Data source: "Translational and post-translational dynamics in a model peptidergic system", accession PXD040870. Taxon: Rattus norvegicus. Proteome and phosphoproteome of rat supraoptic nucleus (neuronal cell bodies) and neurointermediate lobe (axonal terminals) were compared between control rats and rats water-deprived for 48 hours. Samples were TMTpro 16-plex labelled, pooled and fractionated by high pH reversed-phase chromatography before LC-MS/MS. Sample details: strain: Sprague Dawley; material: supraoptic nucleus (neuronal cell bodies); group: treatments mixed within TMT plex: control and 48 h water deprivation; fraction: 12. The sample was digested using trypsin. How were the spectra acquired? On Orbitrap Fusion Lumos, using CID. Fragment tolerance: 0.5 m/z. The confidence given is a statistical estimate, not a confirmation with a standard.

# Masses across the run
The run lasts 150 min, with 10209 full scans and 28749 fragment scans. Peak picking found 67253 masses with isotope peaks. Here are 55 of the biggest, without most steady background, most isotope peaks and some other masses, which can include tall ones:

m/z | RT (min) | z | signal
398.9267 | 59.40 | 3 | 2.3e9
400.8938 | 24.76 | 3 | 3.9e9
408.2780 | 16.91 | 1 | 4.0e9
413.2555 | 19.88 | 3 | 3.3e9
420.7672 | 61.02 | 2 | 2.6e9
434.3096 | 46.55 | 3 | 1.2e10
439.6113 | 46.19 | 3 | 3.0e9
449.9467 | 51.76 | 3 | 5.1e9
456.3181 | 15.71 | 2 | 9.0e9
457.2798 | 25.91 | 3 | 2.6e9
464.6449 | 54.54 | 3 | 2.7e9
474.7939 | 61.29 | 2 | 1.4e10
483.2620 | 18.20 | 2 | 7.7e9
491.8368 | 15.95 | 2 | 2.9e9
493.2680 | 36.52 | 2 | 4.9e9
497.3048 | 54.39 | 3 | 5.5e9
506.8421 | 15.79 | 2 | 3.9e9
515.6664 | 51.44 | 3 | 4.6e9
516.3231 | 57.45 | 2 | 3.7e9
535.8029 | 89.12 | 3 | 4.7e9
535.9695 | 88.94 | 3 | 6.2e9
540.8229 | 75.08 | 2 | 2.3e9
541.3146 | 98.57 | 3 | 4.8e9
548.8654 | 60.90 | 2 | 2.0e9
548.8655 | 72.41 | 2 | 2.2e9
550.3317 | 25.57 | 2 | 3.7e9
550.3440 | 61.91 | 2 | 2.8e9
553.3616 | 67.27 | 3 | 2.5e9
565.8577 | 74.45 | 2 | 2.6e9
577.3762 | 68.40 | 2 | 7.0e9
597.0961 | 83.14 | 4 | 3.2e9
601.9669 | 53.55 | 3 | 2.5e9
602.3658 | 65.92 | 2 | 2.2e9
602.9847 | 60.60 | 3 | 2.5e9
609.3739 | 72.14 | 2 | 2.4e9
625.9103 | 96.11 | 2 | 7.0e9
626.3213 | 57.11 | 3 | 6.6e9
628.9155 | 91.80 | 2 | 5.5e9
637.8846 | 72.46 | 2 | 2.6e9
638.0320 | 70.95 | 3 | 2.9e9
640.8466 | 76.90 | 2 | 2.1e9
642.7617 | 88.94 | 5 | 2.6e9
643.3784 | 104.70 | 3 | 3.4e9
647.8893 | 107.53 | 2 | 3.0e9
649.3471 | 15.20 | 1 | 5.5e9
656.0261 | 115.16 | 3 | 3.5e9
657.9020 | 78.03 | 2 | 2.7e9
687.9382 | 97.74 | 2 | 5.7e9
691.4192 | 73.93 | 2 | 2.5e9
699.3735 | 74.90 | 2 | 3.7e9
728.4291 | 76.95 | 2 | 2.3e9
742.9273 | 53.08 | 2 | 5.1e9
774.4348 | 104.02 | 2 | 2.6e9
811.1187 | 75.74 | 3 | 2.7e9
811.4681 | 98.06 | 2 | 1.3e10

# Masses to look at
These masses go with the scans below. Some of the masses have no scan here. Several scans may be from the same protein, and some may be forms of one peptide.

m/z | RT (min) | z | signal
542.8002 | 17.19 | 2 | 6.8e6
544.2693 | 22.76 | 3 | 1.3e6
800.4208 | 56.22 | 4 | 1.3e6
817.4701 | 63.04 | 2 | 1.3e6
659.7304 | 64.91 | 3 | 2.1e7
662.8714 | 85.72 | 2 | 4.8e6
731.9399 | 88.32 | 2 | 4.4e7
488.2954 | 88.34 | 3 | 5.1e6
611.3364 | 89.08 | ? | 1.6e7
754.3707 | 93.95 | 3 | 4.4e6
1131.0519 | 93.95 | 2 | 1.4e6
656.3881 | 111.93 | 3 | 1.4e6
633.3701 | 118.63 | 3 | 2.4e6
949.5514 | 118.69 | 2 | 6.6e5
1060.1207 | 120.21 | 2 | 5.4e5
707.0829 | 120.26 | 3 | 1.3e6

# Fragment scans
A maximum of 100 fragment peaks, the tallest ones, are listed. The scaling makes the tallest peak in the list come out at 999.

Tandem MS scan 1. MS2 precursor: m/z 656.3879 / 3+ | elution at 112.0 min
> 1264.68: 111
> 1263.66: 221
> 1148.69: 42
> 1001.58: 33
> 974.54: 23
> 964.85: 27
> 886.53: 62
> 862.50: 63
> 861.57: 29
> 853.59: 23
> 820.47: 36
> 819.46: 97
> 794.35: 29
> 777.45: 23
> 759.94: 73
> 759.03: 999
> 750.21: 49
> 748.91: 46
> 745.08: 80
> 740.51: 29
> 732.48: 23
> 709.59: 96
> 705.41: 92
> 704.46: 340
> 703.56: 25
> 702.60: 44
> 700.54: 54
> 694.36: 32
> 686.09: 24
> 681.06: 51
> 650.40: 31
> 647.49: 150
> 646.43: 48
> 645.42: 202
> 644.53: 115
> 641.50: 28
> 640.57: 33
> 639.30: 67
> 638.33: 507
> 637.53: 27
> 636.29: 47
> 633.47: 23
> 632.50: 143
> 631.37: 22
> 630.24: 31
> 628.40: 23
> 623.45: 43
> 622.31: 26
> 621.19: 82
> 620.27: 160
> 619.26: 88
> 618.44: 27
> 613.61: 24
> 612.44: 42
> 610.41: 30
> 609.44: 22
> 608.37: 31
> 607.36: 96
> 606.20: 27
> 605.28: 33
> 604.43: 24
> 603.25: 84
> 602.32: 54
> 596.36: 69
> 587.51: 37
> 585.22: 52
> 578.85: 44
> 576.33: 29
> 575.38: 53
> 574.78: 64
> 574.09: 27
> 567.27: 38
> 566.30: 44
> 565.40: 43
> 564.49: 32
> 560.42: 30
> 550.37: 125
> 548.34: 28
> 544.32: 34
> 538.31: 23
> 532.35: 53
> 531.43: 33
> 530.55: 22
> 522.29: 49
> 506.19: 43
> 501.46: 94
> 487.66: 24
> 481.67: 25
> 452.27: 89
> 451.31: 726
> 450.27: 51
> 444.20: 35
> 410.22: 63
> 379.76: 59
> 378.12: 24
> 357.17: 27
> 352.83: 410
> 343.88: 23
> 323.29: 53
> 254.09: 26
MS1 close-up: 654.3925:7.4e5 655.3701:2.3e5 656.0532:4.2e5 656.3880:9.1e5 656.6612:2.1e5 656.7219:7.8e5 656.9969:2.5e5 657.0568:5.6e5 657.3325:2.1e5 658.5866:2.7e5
Proposed peptide: [+304.2071]-GVAILQDFDPGVK[+304.2071]
Assignment confidence: 0.99
Source protein: Ankyrin repeat domain-containing protein 16 (Ankrd16, Q499M5)
Peak identities: 352.83: y(4)^2, 451.31: y(1), 452.27: y(1)+i, 501.46: b(7)^2, 550.37: y(2), 605.28: y(8)^2, 607.36: y(3), 608.37: y(3)+i, 632.50: b(9)^2, 645.42: b(4), 646.43: b(4)+i, 704.46: y(4), 705.41: y(4)+i, 709.59: b(11)^2 or y(10)-H2O^2, 740.51: b(5)-H2O, 759.03: b(12)^2, 819.46: y(5), 820.47: y(5)+i, 886.53: b(6), 1001.58: b(7), 1148.69: b(8), 1263.66: b(9), 1264.68: b(9)+i

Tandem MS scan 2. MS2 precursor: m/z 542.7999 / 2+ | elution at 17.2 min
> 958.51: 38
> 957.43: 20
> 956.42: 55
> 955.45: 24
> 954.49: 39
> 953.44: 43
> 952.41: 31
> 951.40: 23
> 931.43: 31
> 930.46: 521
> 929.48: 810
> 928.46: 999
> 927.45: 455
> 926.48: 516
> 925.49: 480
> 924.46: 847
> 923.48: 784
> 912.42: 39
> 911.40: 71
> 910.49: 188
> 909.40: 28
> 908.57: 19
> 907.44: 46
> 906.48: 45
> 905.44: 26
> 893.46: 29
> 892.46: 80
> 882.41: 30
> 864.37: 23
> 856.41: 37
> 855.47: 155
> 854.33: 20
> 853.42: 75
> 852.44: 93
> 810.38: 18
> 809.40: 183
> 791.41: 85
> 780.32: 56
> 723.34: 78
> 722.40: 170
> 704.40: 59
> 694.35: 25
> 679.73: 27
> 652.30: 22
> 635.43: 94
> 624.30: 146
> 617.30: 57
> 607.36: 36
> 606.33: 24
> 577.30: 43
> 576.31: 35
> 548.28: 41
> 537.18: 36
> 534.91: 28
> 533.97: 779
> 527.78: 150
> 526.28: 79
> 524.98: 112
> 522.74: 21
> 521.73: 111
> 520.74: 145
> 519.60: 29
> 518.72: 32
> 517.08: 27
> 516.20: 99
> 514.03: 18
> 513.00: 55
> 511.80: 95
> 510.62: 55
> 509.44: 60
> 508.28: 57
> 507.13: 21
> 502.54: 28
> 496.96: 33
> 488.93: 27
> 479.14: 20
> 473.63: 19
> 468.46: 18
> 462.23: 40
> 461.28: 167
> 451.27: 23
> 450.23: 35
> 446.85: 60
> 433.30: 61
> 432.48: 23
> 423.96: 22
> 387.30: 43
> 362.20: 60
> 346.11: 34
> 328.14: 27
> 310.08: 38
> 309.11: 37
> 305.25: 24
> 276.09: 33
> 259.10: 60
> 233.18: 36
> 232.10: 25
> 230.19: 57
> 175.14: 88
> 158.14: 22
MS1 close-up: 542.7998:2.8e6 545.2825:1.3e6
Proposed peptide: [+304.2071]-GVSSSSTR
Assignment confidence: 0.99
Source protein: Ras association (RalGDS/AF-6) and pleckstrin homology domains 1 (Raph1, A0A8I6A272)
Peak identities: 158.14: y(1)-NH3, 175.14: y(1), 259.10: y(2)-NH3, 276.09: y(2), 362.20: b(1), 450.23: y(4), 461.28: b(2), 462.23: b(2)+i, 533.97: p-H2O^2, 537.18: y(5), 548.28: b(3), 606.33: y(6)-H2O, 624.30: y(6), 635.43: b(4), 704.40: b(5)-H2O, 722.40: b(5), 791.41: b(6)-H2O, 809.40: b(6), 810.38: b(6)+i, 892.46: b(7)-H2O, 893.46: b(7)-H2O+i, 910.49: b(7), 911.40: b(7)+i

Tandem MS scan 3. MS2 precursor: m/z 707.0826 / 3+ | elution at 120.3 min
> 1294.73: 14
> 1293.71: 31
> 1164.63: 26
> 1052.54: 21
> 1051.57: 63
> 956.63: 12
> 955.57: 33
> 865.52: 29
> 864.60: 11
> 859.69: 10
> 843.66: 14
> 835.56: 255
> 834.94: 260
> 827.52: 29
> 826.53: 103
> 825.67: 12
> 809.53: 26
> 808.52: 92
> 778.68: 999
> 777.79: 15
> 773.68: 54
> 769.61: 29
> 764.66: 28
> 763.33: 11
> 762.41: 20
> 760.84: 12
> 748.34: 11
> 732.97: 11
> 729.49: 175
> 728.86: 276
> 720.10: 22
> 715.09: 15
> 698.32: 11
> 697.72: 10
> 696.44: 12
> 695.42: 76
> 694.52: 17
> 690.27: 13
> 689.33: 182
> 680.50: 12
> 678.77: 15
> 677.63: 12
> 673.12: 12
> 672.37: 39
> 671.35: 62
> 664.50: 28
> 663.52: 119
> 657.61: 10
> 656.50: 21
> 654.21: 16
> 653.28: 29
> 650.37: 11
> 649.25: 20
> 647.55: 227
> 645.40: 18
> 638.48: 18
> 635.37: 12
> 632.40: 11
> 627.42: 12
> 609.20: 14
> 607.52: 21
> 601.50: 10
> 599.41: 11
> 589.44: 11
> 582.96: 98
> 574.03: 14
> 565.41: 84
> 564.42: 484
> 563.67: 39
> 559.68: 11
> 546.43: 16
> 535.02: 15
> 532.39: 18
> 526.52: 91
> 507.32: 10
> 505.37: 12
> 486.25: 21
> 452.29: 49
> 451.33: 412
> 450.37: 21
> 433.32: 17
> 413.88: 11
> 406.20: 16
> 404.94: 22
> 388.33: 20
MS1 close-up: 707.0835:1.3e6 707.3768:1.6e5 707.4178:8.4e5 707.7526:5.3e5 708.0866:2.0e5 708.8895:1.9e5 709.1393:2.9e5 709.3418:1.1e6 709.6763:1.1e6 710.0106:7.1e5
Proposed peptide: [+304.2071]-QVYIGN[+0.9840]ALEYVLK[+304.2071]
Assignment confidence: 0.95
Source protein: Collagen alpha-3(VI) chain (Col6a3, A0A8I6AHL9)
Peak identities: 451.33: y(1), 452.29: y(1)+i, 526.52: b(7)^2 or y(6)-NH3^2, 564.42: y(2), 565.41: y(2)+i, 582.96: b(8)^2, 647.55: b(9)^2 or y(9)-H2O^2, 656.50: y(9)^2, 663.52: y(3), 664.50: y(3)+i, 695.42: b(3), 696.44: b(3)+i, 728.86: b(10)^2, 769.61: b(11)-H2O^2, 778.68: b(11)^2, 808.52: b(4), 826.53: y(4), 827.52: y(4)+i, 834.94: b(12)^2, 865.52: b(5), 955.57: y(5), 956.63: y(5)+i, 1051.57: b(7), 1052.54: b(7)+i, 1164.63: b(8), 1293.71: b(9), 1294.73: b(9)+i

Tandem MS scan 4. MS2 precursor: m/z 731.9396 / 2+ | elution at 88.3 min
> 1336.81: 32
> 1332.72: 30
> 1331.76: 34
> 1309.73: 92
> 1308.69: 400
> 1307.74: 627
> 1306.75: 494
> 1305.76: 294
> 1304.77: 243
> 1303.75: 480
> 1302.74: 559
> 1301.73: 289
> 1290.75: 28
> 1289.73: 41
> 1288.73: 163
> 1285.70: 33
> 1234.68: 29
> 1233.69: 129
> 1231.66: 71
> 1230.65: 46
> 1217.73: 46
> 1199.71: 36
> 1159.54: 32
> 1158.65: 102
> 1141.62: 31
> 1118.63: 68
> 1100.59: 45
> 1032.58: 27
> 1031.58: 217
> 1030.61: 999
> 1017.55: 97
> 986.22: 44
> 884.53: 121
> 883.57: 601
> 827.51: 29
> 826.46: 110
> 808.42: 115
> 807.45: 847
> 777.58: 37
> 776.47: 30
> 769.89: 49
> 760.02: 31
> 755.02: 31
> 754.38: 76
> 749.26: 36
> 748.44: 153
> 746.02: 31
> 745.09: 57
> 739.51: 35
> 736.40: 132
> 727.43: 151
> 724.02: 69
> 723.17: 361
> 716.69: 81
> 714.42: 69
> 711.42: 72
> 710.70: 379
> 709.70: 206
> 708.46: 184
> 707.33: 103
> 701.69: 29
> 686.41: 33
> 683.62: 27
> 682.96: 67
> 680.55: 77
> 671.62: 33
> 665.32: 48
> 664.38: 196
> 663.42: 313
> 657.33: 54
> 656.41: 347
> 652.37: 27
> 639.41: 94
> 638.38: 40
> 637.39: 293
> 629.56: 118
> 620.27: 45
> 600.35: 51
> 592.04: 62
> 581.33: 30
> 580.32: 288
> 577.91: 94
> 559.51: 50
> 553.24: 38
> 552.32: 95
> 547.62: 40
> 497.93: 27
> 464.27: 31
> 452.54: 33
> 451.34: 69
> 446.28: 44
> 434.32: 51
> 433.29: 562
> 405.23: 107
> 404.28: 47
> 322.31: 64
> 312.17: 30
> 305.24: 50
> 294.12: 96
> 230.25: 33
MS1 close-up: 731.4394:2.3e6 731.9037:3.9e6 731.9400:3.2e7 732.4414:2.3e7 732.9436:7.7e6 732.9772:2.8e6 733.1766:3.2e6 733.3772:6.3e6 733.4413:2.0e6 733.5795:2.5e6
Proposed peptide: [+304.2071]-QFGVAPLTVAR
Assignment confidence: 0.99
Source protein: Collagen alpha-3(VI) chain (Col6a3, A0A8I6AHL9)
Peak identities: 405.23: a(1), 433.29: b(1), 434.32: b(1)+i, 446.28: y(4), 552.32: a(2), 580.32: b(2), 581.33: b(2)+i, 620.27: b(3)-NH3, 637.39: b(3), 639.41: y(6)-NH3, 656.41: y(6), 657.33: y(6)+i, 708.46: a(4), 723.17: p-H2O^2, 727.43: y(7), 736.40: b(4), 807.45: b(5), 808.42: b(5)+i, 826.46: y(8), 827.51: y(8)+i, 883.57: y(9), 884.53: y(9)+i, 1017.55: b(7), 1030.61: y(10), 1031.58: y(10)+i, 1100.59: b(8)-H2O, 1118.63: b(8), 1199.71: b(9)-H2O, 1217.73: b(9), 1288.73: b(10), 1289.73: b(10)+i

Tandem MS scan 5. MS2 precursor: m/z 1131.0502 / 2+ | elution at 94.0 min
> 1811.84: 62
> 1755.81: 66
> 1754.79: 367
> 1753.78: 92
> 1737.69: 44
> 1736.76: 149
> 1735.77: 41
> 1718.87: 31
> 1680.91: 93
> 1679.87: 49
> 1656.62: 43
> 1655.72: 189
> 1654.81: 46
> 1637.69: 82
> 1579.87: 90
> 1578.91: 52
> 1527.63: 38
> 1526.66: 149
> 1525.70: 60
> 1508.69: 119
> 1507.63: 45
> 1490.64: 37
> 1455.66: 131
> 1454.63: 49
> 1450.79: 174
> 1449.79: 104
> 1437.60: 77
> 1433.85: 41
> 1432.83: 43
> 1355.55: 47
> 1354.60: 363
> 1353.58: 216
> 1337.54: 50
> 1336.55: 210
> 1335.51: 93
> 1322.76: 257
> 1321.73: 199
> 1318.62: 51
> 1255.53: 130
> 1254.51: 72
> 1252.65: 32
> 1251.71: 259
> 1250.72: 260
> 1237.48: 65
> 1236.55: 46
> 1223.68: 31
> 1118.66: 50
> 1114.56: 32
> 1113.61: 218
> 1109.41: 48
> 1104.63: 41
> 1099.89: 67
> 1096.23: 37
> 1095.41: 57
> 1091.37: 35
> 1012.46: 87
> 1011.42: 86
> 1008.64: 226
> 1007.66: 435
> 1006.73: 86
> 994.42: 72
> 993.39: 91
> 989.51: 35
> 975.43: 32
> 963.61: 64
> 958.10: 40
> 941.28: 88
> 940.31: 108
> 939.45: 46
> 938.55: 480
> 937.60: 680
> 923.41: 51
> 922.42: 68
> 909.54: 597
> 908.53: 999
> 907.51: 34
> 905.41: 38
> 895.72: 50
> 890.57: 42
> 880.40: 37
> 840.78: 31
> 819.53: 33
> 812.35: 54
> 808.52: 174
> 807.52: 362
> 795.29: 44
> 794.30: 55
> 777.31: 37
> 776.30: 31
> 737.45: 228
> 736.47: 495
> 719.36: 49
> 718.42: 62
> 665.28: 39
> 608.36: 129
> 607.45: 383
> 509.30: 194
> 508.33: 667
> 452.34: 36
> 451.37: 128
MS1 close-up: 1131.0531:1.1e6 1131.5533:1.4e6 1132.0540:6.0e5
Proposed peptide: MTDSFTEQADQVTAEVGK[+304.2071]
Assignment confidence: 0.99
Source protein: Dihydropteridine reductase (Qdpr, P11348)
Peak identities: 451.37: y(1), 452.34: y(1)+i, 508.33: y(2), 509.30: y(2)+i, 607.45: y(3), 608.36: y(3)+i, 665.28: b(6)-H2O, 718.42: y(4)-H2O, 736.47: y(4), 737.45: y(4)+i, 794.30: b(7)-H2O, 807.52: y(5), 808.52: y(5)+i, 812.35: b(7), 890.57: y(6)-H2O, 908.53: y(6), 909.54: y(6)+i, 922.42: b(8)-H2O, 940.31: b(8), 989.51: y(7)-H2O, 993.39: b(9)-H2O, 1007.66: y(7), 1008.64: y(7)+i, 1011.42: b(9), 1109.41: b(10)-NH3, 1118.66: y(8)-NH3, 1236.55: b(11)-H2O, 1237.48: b(11)-NH3, 1250.72: y(9), 1254.51: b(11), 1321.73: y(10), 1335.51: b(12)-H2O, 1336.55: b(12)-NH3, 1337.54: b(12)-NH3+i, 1353.58: b(12), 1432.83: y(11)-NH3, 1433.85: y(11)-NH3+i, 1437.60: b(13)-NH3, 1449.79: y(11), 1454.63: b(13), 1507.63: b(14)-H2O, 1508.69: b(14)-NH3, 1525.70: b(14), 1578.91: y(12), 1637.69: b(15)-NH3, 1654.81: b(15), 1679.87: y(13), 1735.77: b(16)-H2O, 1736.76: b(16)-NH3, 1737.69: b(16)-NH3+i, 1753.78: b(16)

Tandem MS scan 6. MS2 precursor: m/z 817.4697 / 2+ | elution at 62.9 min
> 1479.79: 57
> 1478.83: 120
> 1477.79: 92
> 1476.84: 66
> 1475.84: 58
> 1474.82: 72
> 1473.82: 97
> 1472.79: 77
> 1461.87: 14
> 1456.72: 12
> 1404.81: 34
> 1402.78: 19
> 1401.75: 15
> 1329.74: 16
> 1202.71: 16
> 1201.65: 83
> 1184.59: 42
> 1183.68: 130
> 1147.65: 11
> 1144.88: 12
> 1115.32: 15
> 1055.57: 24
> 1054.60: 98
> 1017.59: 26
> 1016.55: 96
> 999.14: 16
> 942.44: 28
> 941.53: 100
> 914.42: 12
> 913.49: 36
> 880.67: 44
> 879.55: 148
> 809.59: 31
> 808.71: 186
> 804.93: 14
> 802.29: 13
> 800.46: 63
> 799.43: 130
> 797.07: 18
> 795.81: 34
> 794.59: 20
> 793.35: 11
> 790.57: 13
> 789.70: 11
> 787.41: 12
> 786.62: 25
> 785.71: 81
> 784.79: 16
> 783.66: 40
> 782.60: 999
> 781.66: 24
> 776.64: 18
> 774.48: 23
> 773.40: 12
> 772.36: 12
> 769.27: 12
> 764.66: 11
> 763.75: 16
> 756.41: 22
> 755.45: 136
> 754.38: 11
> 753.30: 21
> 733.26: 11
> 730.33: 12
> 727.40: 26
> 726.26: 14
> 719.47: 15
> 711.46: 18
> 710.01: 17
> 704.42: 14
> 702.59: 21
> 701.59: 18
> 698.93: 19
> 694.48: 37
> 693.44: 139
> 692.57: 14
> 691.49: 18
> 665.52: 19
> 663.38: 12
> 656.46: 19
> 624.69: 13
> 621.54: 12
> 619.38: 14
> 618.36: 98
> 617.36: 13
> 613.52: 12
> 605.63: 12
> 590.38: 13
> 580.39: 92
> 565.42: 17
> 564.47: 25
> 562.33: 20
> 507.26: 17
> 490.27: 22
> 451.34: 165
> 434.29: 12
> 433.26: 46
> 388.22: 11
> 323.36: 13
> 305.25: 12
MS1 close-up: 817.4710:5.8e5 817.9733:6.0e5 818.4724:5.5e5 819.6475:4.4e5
Proposed peptide: [+304.2071]-QGQHWLEK[+304.2071]
Assignment confidence: 0.99
Source protein: Signal peptidase complex catalytic subunit SEC11A (Sec11a, P42667)
Peak identities: 433.26: b(1), 451.34: y(1), 490.27: b(2), 580.39: y(2), 618.36: b(3), 619.38: b(3)+i, 693.44: y(3), 694.48: y(3)+i, 727.40: a(4), 755.45: b(4), 756.41: b(4)+i, 808.71: p-H2O^2, 879.55: y(4), 880.67: y(4)+i, 913.49: a(5), 941.53: b(5), 942.44: b(5)+i, 1016.55: y(5), 1017.59: y(5)+i, 1054.60: b(6), 1055.57: b(6)+i, 1183.68: b(7), 1201.65: y(7), 1202.71: y(7)+i

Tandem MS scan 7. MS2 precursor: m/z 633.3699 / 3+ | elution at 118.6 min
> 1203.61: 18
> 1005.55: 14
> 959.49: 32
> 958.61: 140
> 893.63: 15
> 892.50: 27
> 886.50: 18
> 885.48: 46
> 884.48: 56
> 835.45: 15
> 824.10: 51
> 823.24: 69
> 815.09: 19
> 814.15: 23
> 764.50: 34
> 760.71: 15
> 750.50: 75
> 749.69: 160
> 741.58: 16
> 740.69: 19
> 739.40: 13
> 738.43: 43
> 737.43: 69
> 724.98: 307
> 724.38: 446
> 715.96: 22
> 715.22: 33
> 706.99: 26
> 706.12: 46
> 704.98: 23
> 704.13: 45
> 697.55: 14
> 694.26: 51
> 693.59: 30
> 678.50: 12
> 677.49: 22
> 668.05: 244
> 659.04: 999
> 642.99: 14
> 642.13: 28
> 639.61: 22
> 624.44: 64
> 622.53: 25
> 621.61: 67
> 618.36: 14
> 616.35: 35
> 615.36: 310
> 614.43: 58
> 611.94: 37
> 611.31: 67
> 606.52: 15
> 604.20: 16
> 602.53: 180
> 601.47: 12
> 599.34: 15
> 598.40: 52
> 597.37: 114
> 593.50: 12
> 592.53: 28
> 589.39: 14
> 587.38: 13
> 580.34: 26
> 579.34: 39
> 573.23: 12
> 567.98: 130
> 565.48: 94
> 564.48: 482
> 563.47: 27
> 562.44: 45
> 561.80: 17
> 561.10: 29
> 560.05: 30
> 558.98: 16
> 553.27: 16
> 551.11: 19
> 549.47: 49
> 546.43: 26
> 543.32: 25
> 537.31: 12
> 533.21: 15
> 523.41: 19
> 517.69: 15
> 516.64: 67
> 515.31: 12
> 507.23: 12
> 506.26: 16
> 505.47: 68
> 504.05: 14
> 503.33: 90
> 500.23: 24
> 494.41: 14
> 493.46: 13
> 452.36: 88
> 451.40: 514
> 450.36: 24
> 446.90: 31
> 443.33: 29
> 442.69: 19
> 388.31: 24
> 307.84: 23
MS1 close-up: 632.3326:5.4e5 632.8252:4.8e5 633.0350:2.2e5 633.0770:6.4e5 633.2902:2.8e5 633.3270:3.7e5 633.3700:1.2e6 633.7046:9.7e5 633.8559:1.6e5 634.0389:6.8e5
Proposed peptide: [+304.2071]-GC[+57.0215]LEAGLESLLK[+304.2071]
Assignment confidence: 0.99
Source protein: F-box protein 41 (Fbxo41, A0A0G2K9A9)
Peak identities: 451.40: y(1), 452.36: y(1)+i, 503.33: b(7)^2, 546.43: y(2)-H2O, 564.48: y(2), 565.48: y(2)+i, 567.98: y(8)^2 or b(8)^2, 602.53: b(9)-H2O^2, 659.04: b(10)-H2O^2, 668.05: b(10)^2, 677.49: y(3), 678.50: y(3)+i, 724.38: b(11)^2, 892.50: b(6)

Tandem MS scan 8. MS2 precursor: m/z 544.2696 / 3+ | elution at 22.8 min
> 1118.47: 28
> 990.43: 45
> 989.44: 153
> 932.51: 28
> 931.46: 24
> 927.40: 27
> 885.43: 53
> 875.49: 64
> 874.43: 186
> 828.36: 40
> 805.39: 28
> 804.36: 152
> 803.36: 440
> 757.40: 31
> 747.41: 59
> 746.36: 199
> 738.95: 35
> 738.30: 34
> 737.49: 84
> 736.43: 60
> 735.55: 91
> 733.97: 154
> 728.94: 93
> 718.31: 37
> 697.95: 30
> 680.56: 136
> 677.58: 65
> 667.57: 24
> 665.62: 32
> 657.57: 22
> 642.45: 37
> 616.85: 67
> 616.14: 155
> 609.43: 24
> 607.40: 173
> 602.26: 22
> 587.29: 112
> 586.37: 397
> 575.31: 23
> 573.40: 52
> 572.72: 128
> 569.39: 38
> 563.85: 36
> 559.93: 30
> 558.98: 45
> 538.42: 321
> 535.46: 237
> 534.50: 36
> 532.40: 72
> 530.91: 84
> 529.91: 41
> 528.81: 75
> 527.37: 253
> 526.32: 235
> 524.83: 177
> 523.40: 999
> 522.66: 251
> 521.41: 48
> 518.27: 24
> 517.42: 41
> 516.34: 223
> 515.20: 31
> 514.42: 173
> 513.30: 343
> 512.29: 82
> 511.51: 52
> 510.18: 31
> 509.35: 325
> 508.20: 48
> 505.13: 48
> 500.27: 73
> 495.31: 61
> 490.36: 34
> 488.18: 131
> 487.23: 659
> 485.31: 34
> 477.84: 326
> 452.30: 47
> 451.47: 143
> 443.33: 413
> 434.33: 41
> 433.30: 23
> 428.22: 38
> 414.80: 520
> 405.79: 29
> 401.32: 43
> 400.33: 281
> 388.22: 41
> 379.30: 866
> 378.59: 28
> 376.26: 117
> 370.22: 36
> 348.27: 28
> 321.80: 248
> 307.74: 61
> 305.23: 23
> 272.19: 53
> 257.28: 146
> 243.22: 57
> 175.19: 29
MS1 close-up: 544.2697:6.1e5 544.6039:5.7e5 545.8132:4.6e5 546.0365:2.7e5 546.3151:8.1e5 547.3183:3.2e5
Proposed peptide: [+304.2071]-AHEDAGC[+57.0215]VSPQR
Assignment confidence: 0.99
Source protein: 5-taurinomethyluridine-[tRNA] synthase subunit MTO1, mitochondrial (Mto1, A6I1J8)
Peak identities: 175.19: y(1), 257.28: b(2)^2, 321.80: b(3)^2, 348.27: a(1), 376.26: b(1), 379.30: b(4)^2, 400.33: y(3), 401.32: y(3)+i, 414.80: b(5)^2, 443.33: b(6)^2, 485.31: a(2), 487.23: y(4), 488.18: y(4)+i, 513.30: b(2), 523.40: b(7)^2, 538.42: p-H2O^3, 572.72: b(8)^2, 586.37: y(5), 587.29: y(5)+i, 607.40: b(9)-H2O^2, 616.14: b(9)^2, 642.45: b(3), 728.94: b(11)^2, 746.36: y(6), 747.41: y(6)+i, 757.40: b(4), 803.36: y(7), 804.36: y(7)+i, 828.36: b(5), 874.43: y(8), 875.49: y(8)+i, 885.43: b(6), 989.44: y(9), 990.43: y(9)+i, 1118.47: y(10)

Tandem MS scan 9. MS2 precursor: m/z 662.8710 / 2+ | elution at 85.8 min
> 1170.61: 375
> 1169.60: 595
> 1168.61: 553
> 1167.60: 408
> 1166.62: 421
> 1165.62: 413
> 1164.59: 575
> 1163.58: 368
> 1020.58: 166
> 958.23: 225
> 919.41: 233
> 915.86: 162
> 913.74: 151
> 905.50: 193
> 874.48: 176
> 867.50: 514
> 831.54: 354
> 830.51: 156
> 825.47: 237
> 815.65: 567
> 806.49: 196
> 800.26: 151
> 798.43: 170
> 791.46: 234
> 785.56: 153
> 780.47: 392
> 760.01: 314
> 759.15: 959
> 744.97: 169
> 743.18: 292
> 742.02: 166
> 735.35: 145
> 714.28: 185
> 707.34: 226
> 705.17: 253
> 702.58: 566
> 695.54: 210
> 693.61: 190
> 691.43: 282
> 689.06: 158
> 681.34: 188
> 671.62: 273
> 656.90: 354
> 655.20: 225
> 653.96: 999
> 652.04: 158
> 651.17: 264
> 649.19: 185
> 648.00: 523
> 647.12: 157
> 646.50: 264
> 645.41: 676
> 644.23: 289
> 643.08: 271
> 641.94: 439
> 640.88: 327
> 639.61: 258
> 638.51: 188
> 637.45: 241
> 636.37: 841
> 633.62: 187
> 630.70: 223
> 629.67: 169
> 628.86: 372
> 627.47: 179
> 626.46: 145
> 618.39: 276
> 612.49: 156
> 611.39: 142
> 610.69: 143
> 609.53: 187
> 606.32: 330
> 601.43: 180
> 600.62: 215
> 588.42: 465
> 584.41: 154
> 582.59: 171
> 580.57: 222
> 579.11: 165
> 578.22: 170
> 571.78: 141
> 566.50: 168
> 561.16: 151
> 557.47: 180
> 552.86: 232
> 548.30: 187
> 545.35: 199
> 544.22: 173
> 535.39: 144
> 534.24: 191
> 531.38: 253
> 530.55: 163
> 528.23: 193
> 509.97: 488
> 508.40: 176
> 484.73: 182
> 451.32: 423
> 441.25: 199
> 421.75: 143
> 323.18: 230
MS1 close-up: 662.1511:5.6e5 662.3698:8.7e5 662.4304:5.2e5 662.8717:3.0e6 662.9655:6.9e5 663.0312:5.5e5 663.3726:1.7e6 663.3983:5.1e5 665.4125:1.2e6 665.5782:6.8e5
Proposed peptide: [+304.2071]-TQFVSPWR
Assignment confidence: 0.55
Source protein: AP-3 complex subunit beta (Ap3b1, A0ABK0LIE5), if the peptide is right
Peak identities: 441.25: y(3)-NH3, 534.24: b(2), 545.35: y(4), 644.23: y(5), 653.96: p-H2O^2, 681.34: b(3), 780.47: b(4), 791.46: y(6), 867.50: b(5), 919.41: y(7)

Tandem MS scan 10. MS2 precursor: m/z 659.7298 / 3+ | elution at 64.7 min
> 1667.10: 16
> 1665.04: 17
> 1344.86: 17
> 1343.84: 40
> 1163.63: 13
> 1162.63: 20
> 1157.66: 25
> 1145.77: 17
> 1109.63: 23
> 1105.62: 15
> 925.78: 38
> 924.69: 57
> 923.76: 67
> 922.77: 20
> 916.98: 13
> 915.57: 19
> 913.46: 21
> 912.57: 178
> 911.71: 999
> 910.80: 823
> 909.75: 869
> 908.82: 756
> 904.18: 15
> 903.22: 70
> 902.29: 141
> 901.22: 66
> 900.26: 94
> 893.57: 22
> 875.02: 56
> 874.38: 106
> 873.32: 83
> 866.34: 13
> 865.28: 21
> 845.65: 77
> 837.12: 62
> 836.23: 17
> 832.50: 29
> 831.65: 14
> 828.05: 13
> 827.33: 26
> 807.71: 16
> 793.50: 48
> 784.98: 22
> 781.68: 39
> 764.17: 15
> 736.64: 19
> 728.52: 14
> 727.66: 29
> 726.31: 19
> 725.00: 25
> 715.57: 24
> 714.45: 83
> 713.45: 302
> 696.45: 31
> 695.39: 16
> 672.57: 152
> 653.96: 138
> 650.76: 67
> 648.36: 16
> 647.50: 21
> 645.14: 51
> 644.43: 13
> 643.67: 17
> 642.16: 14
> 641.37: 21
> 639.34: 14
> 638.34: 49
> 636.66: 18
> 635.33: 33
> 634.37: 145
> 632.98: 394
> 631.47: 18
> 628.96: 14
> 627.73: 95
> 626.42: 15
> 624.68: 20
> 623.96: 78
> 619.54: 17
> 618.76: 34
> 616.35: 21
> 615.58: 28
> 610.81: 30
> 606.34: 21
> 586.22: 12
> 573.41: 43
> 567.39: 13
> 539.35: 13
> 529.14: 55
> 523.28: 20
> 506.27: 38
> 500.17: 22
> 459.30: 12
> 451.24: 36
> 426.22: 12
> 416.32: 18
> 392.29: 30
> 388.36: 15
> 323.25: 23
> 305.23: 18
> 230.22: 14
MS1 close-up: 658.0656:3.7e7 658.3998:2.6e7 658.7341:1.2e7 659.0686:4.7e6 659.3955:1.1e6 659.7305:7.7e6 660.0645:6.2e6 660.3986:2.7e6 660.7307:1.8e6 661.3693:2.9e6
Proposed peptide: [+304.2071]-SNQPTK[+304.2071]PSLQLR
Assignment confidence: 0.99
Source protein: Collagen alpha-3(VI) chain (Col6a3, A0A8I6AHL9)
Peak identities: 392.29: b(1), 506.27: b(2), 573.41: y(7)^2, 606.34: a(3), 632.98: b(6)^2, 634.37: b(3), 635.33: b(3)+i, 653.96: p-H2O^3, 672.57: y(9)^2 or b(7)-H2O^2, 696.45: y(6)-NH3, 713.45: y(6), 714.45: y(6)+i, 725.00: b(8)^2, 781.68: b(9)^2, 793.50: y(11)^2, 832.50: b(5), 845.65: b(10)^2, 902.29: b(11)^2, 1343.84: y(9), 1344.86: y(9)+i

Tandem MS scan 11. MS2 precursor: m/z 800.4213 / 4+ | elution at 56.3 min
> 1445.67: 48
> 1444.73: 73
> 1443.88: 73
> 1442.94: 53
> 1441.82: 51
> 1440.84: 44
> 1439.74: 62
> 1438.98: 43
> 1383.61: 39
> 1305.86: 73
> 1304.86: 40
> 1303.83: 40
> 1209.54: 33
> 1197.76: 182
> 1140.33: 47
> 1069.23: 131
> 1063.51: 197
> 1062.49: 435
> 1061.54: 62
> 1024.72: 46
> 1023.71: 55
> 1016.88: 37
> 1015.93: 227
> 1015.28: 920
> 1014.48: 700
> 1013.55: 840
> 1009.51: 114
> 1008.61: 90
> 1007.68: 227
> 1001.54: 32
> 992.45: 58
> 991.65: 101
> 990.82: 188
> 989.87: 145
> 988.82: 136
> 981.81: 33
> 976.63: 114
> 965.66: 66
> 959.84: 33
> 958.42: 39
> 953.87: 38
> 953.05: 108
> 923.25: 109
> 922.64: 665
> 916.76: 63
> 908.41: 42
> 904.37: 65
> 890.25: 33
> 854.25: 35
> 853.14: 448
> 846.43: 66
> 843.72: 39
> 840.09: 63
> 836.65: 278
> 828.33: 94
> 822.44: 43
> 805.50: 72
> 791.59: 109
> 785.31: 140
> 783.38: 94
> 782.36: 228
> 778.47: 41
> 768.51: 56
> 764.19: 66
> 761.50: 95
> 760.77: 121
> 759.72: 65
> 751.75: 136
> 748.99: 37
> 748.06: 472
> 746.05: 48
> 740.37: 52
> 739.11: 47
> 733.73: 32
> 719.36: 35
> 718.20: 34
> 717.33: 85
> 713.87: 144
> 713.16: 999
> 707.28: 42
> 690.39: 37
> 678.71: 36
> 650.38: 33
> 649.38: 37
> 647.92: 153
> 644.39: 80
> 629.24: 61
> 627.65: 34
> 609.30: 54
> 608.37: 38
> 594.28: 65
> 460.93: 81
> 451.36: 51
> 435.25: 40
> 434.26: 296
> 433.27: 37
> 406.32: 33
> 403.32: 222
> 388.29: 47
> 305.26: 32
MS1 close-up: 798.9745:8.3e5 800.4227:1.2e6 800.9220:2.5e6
Proposed peptide: [+304.2071]-EPGEETDK[+304.2071]PSPEASSEDTK[+304.2071]PR
Assignment confidence: 0.99
Source protein: Opioid growth factor receptor-like protein 1 (Ogfrl1, Q4KLH3)
Peak identities: 403.32: y(4)^2, 406.32: a(1), 434.26: b(1), 435.25: b(1)+i, 460.93: y(5)^2, 647.92: y(9)^2, 717.33: b(4), 718.20: b(4)+i, 748.06: b(8)^2, 751.75: y(15)^3 or y(11)-H2O^2, 760.77: y(11)^2, 785.31: y(16)^3, 805.50: y(4), 828.33: b(5)-H2O or y(17)^3, 840.09: b(10)^2, 846.43: b(5), 853.14: y(13)^2, 922.64: y(20)^3, 953.05: b(12)^2, 976.63: b(19)^3, 988.82: b(13)^2, 1062.49: b(7), 1063.51: b(7)+i, 1069.23: y(14)^2, 1197.76: b(17)^2

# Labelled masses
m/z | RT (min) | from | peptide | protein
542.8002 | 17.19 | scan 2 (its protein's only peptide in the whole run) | [+304.2071]-GVSSSSTR | Raph1 (rests on one peptide)
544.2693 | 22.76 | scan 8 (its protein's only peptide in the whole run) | [+304.2071]-AHEDAGC[+57.0215]VSPQR | Mto1 (rests on one peptide)
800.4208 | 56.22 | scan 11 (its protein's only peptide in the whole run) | [+304.2071]-EPGEETDK[+304.2071]PSPEASSEDTK[+304.2071]PR | Ogfrl1 (rests on one peptide)
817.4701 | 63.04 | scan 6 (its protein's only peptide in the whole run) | [+304.2071]-QGQHWLEK[+304.2071] | Sec11a (rests on one peptide)
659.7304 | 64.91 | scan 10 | [+304.2071]-SNQPTK[+304.2071]PSLQLR | Col6a3
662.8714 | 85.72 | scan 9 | [+304.2071]-TQFVSPWR (uncertain) | Ap3b1, if the peptide is right
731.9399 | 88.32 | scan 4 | [+304.2071]-QFGVAPLTVAR | Col6a3
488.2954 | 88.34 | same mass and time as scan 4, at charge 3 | [+304.2071]-QFGVAPLTVAR | Col6a3
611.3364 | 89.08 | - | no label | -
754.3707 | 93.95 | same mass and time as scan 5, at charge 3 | MTDSFTEQADQVTAEVGK[+304.2071] | Qdpr
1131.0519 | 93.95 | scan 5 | MTDSFTEQADQVTAEVGK[+304.2071] | Qdpr
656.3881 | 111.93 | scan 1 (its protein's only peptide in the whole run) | [+304.2071]-GVAILQDFDPGVK[+304.2071] | Ankrd16 (rests on one peptide)
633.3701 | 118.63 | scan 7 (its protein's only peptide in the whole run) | [+304.2071]-GC[+57.0215]LEAGLESLLK[+304.2071] | Fbxo41 (rests on one peptide)
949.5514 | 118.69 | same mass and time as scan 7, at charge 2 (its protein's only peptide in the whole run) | [+304.2071]-GC[+57.0215]LEAGLESLLK[+304.2071] | Fbxo41 (rests on one peptide)
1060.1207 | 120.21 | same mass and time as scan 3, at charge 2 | [+304.2071]-QVYIGN[+0.9840]ALEYVLK[+304.2071] | Col6a3
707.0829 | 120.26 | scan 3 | [+304.2071]-QVYIGN[+0.9840]ALEYVLK[+304.2071] | Col6a3

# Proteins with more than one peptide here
- Scans 3, 4 and 10: 3 peptides of Collagen alpha-3(VI) chain (Col6a3, A0A8I6AHL9). These scans cover residues 1307-1319, 1359-1369 and 2513-2524 of its 3316 residues.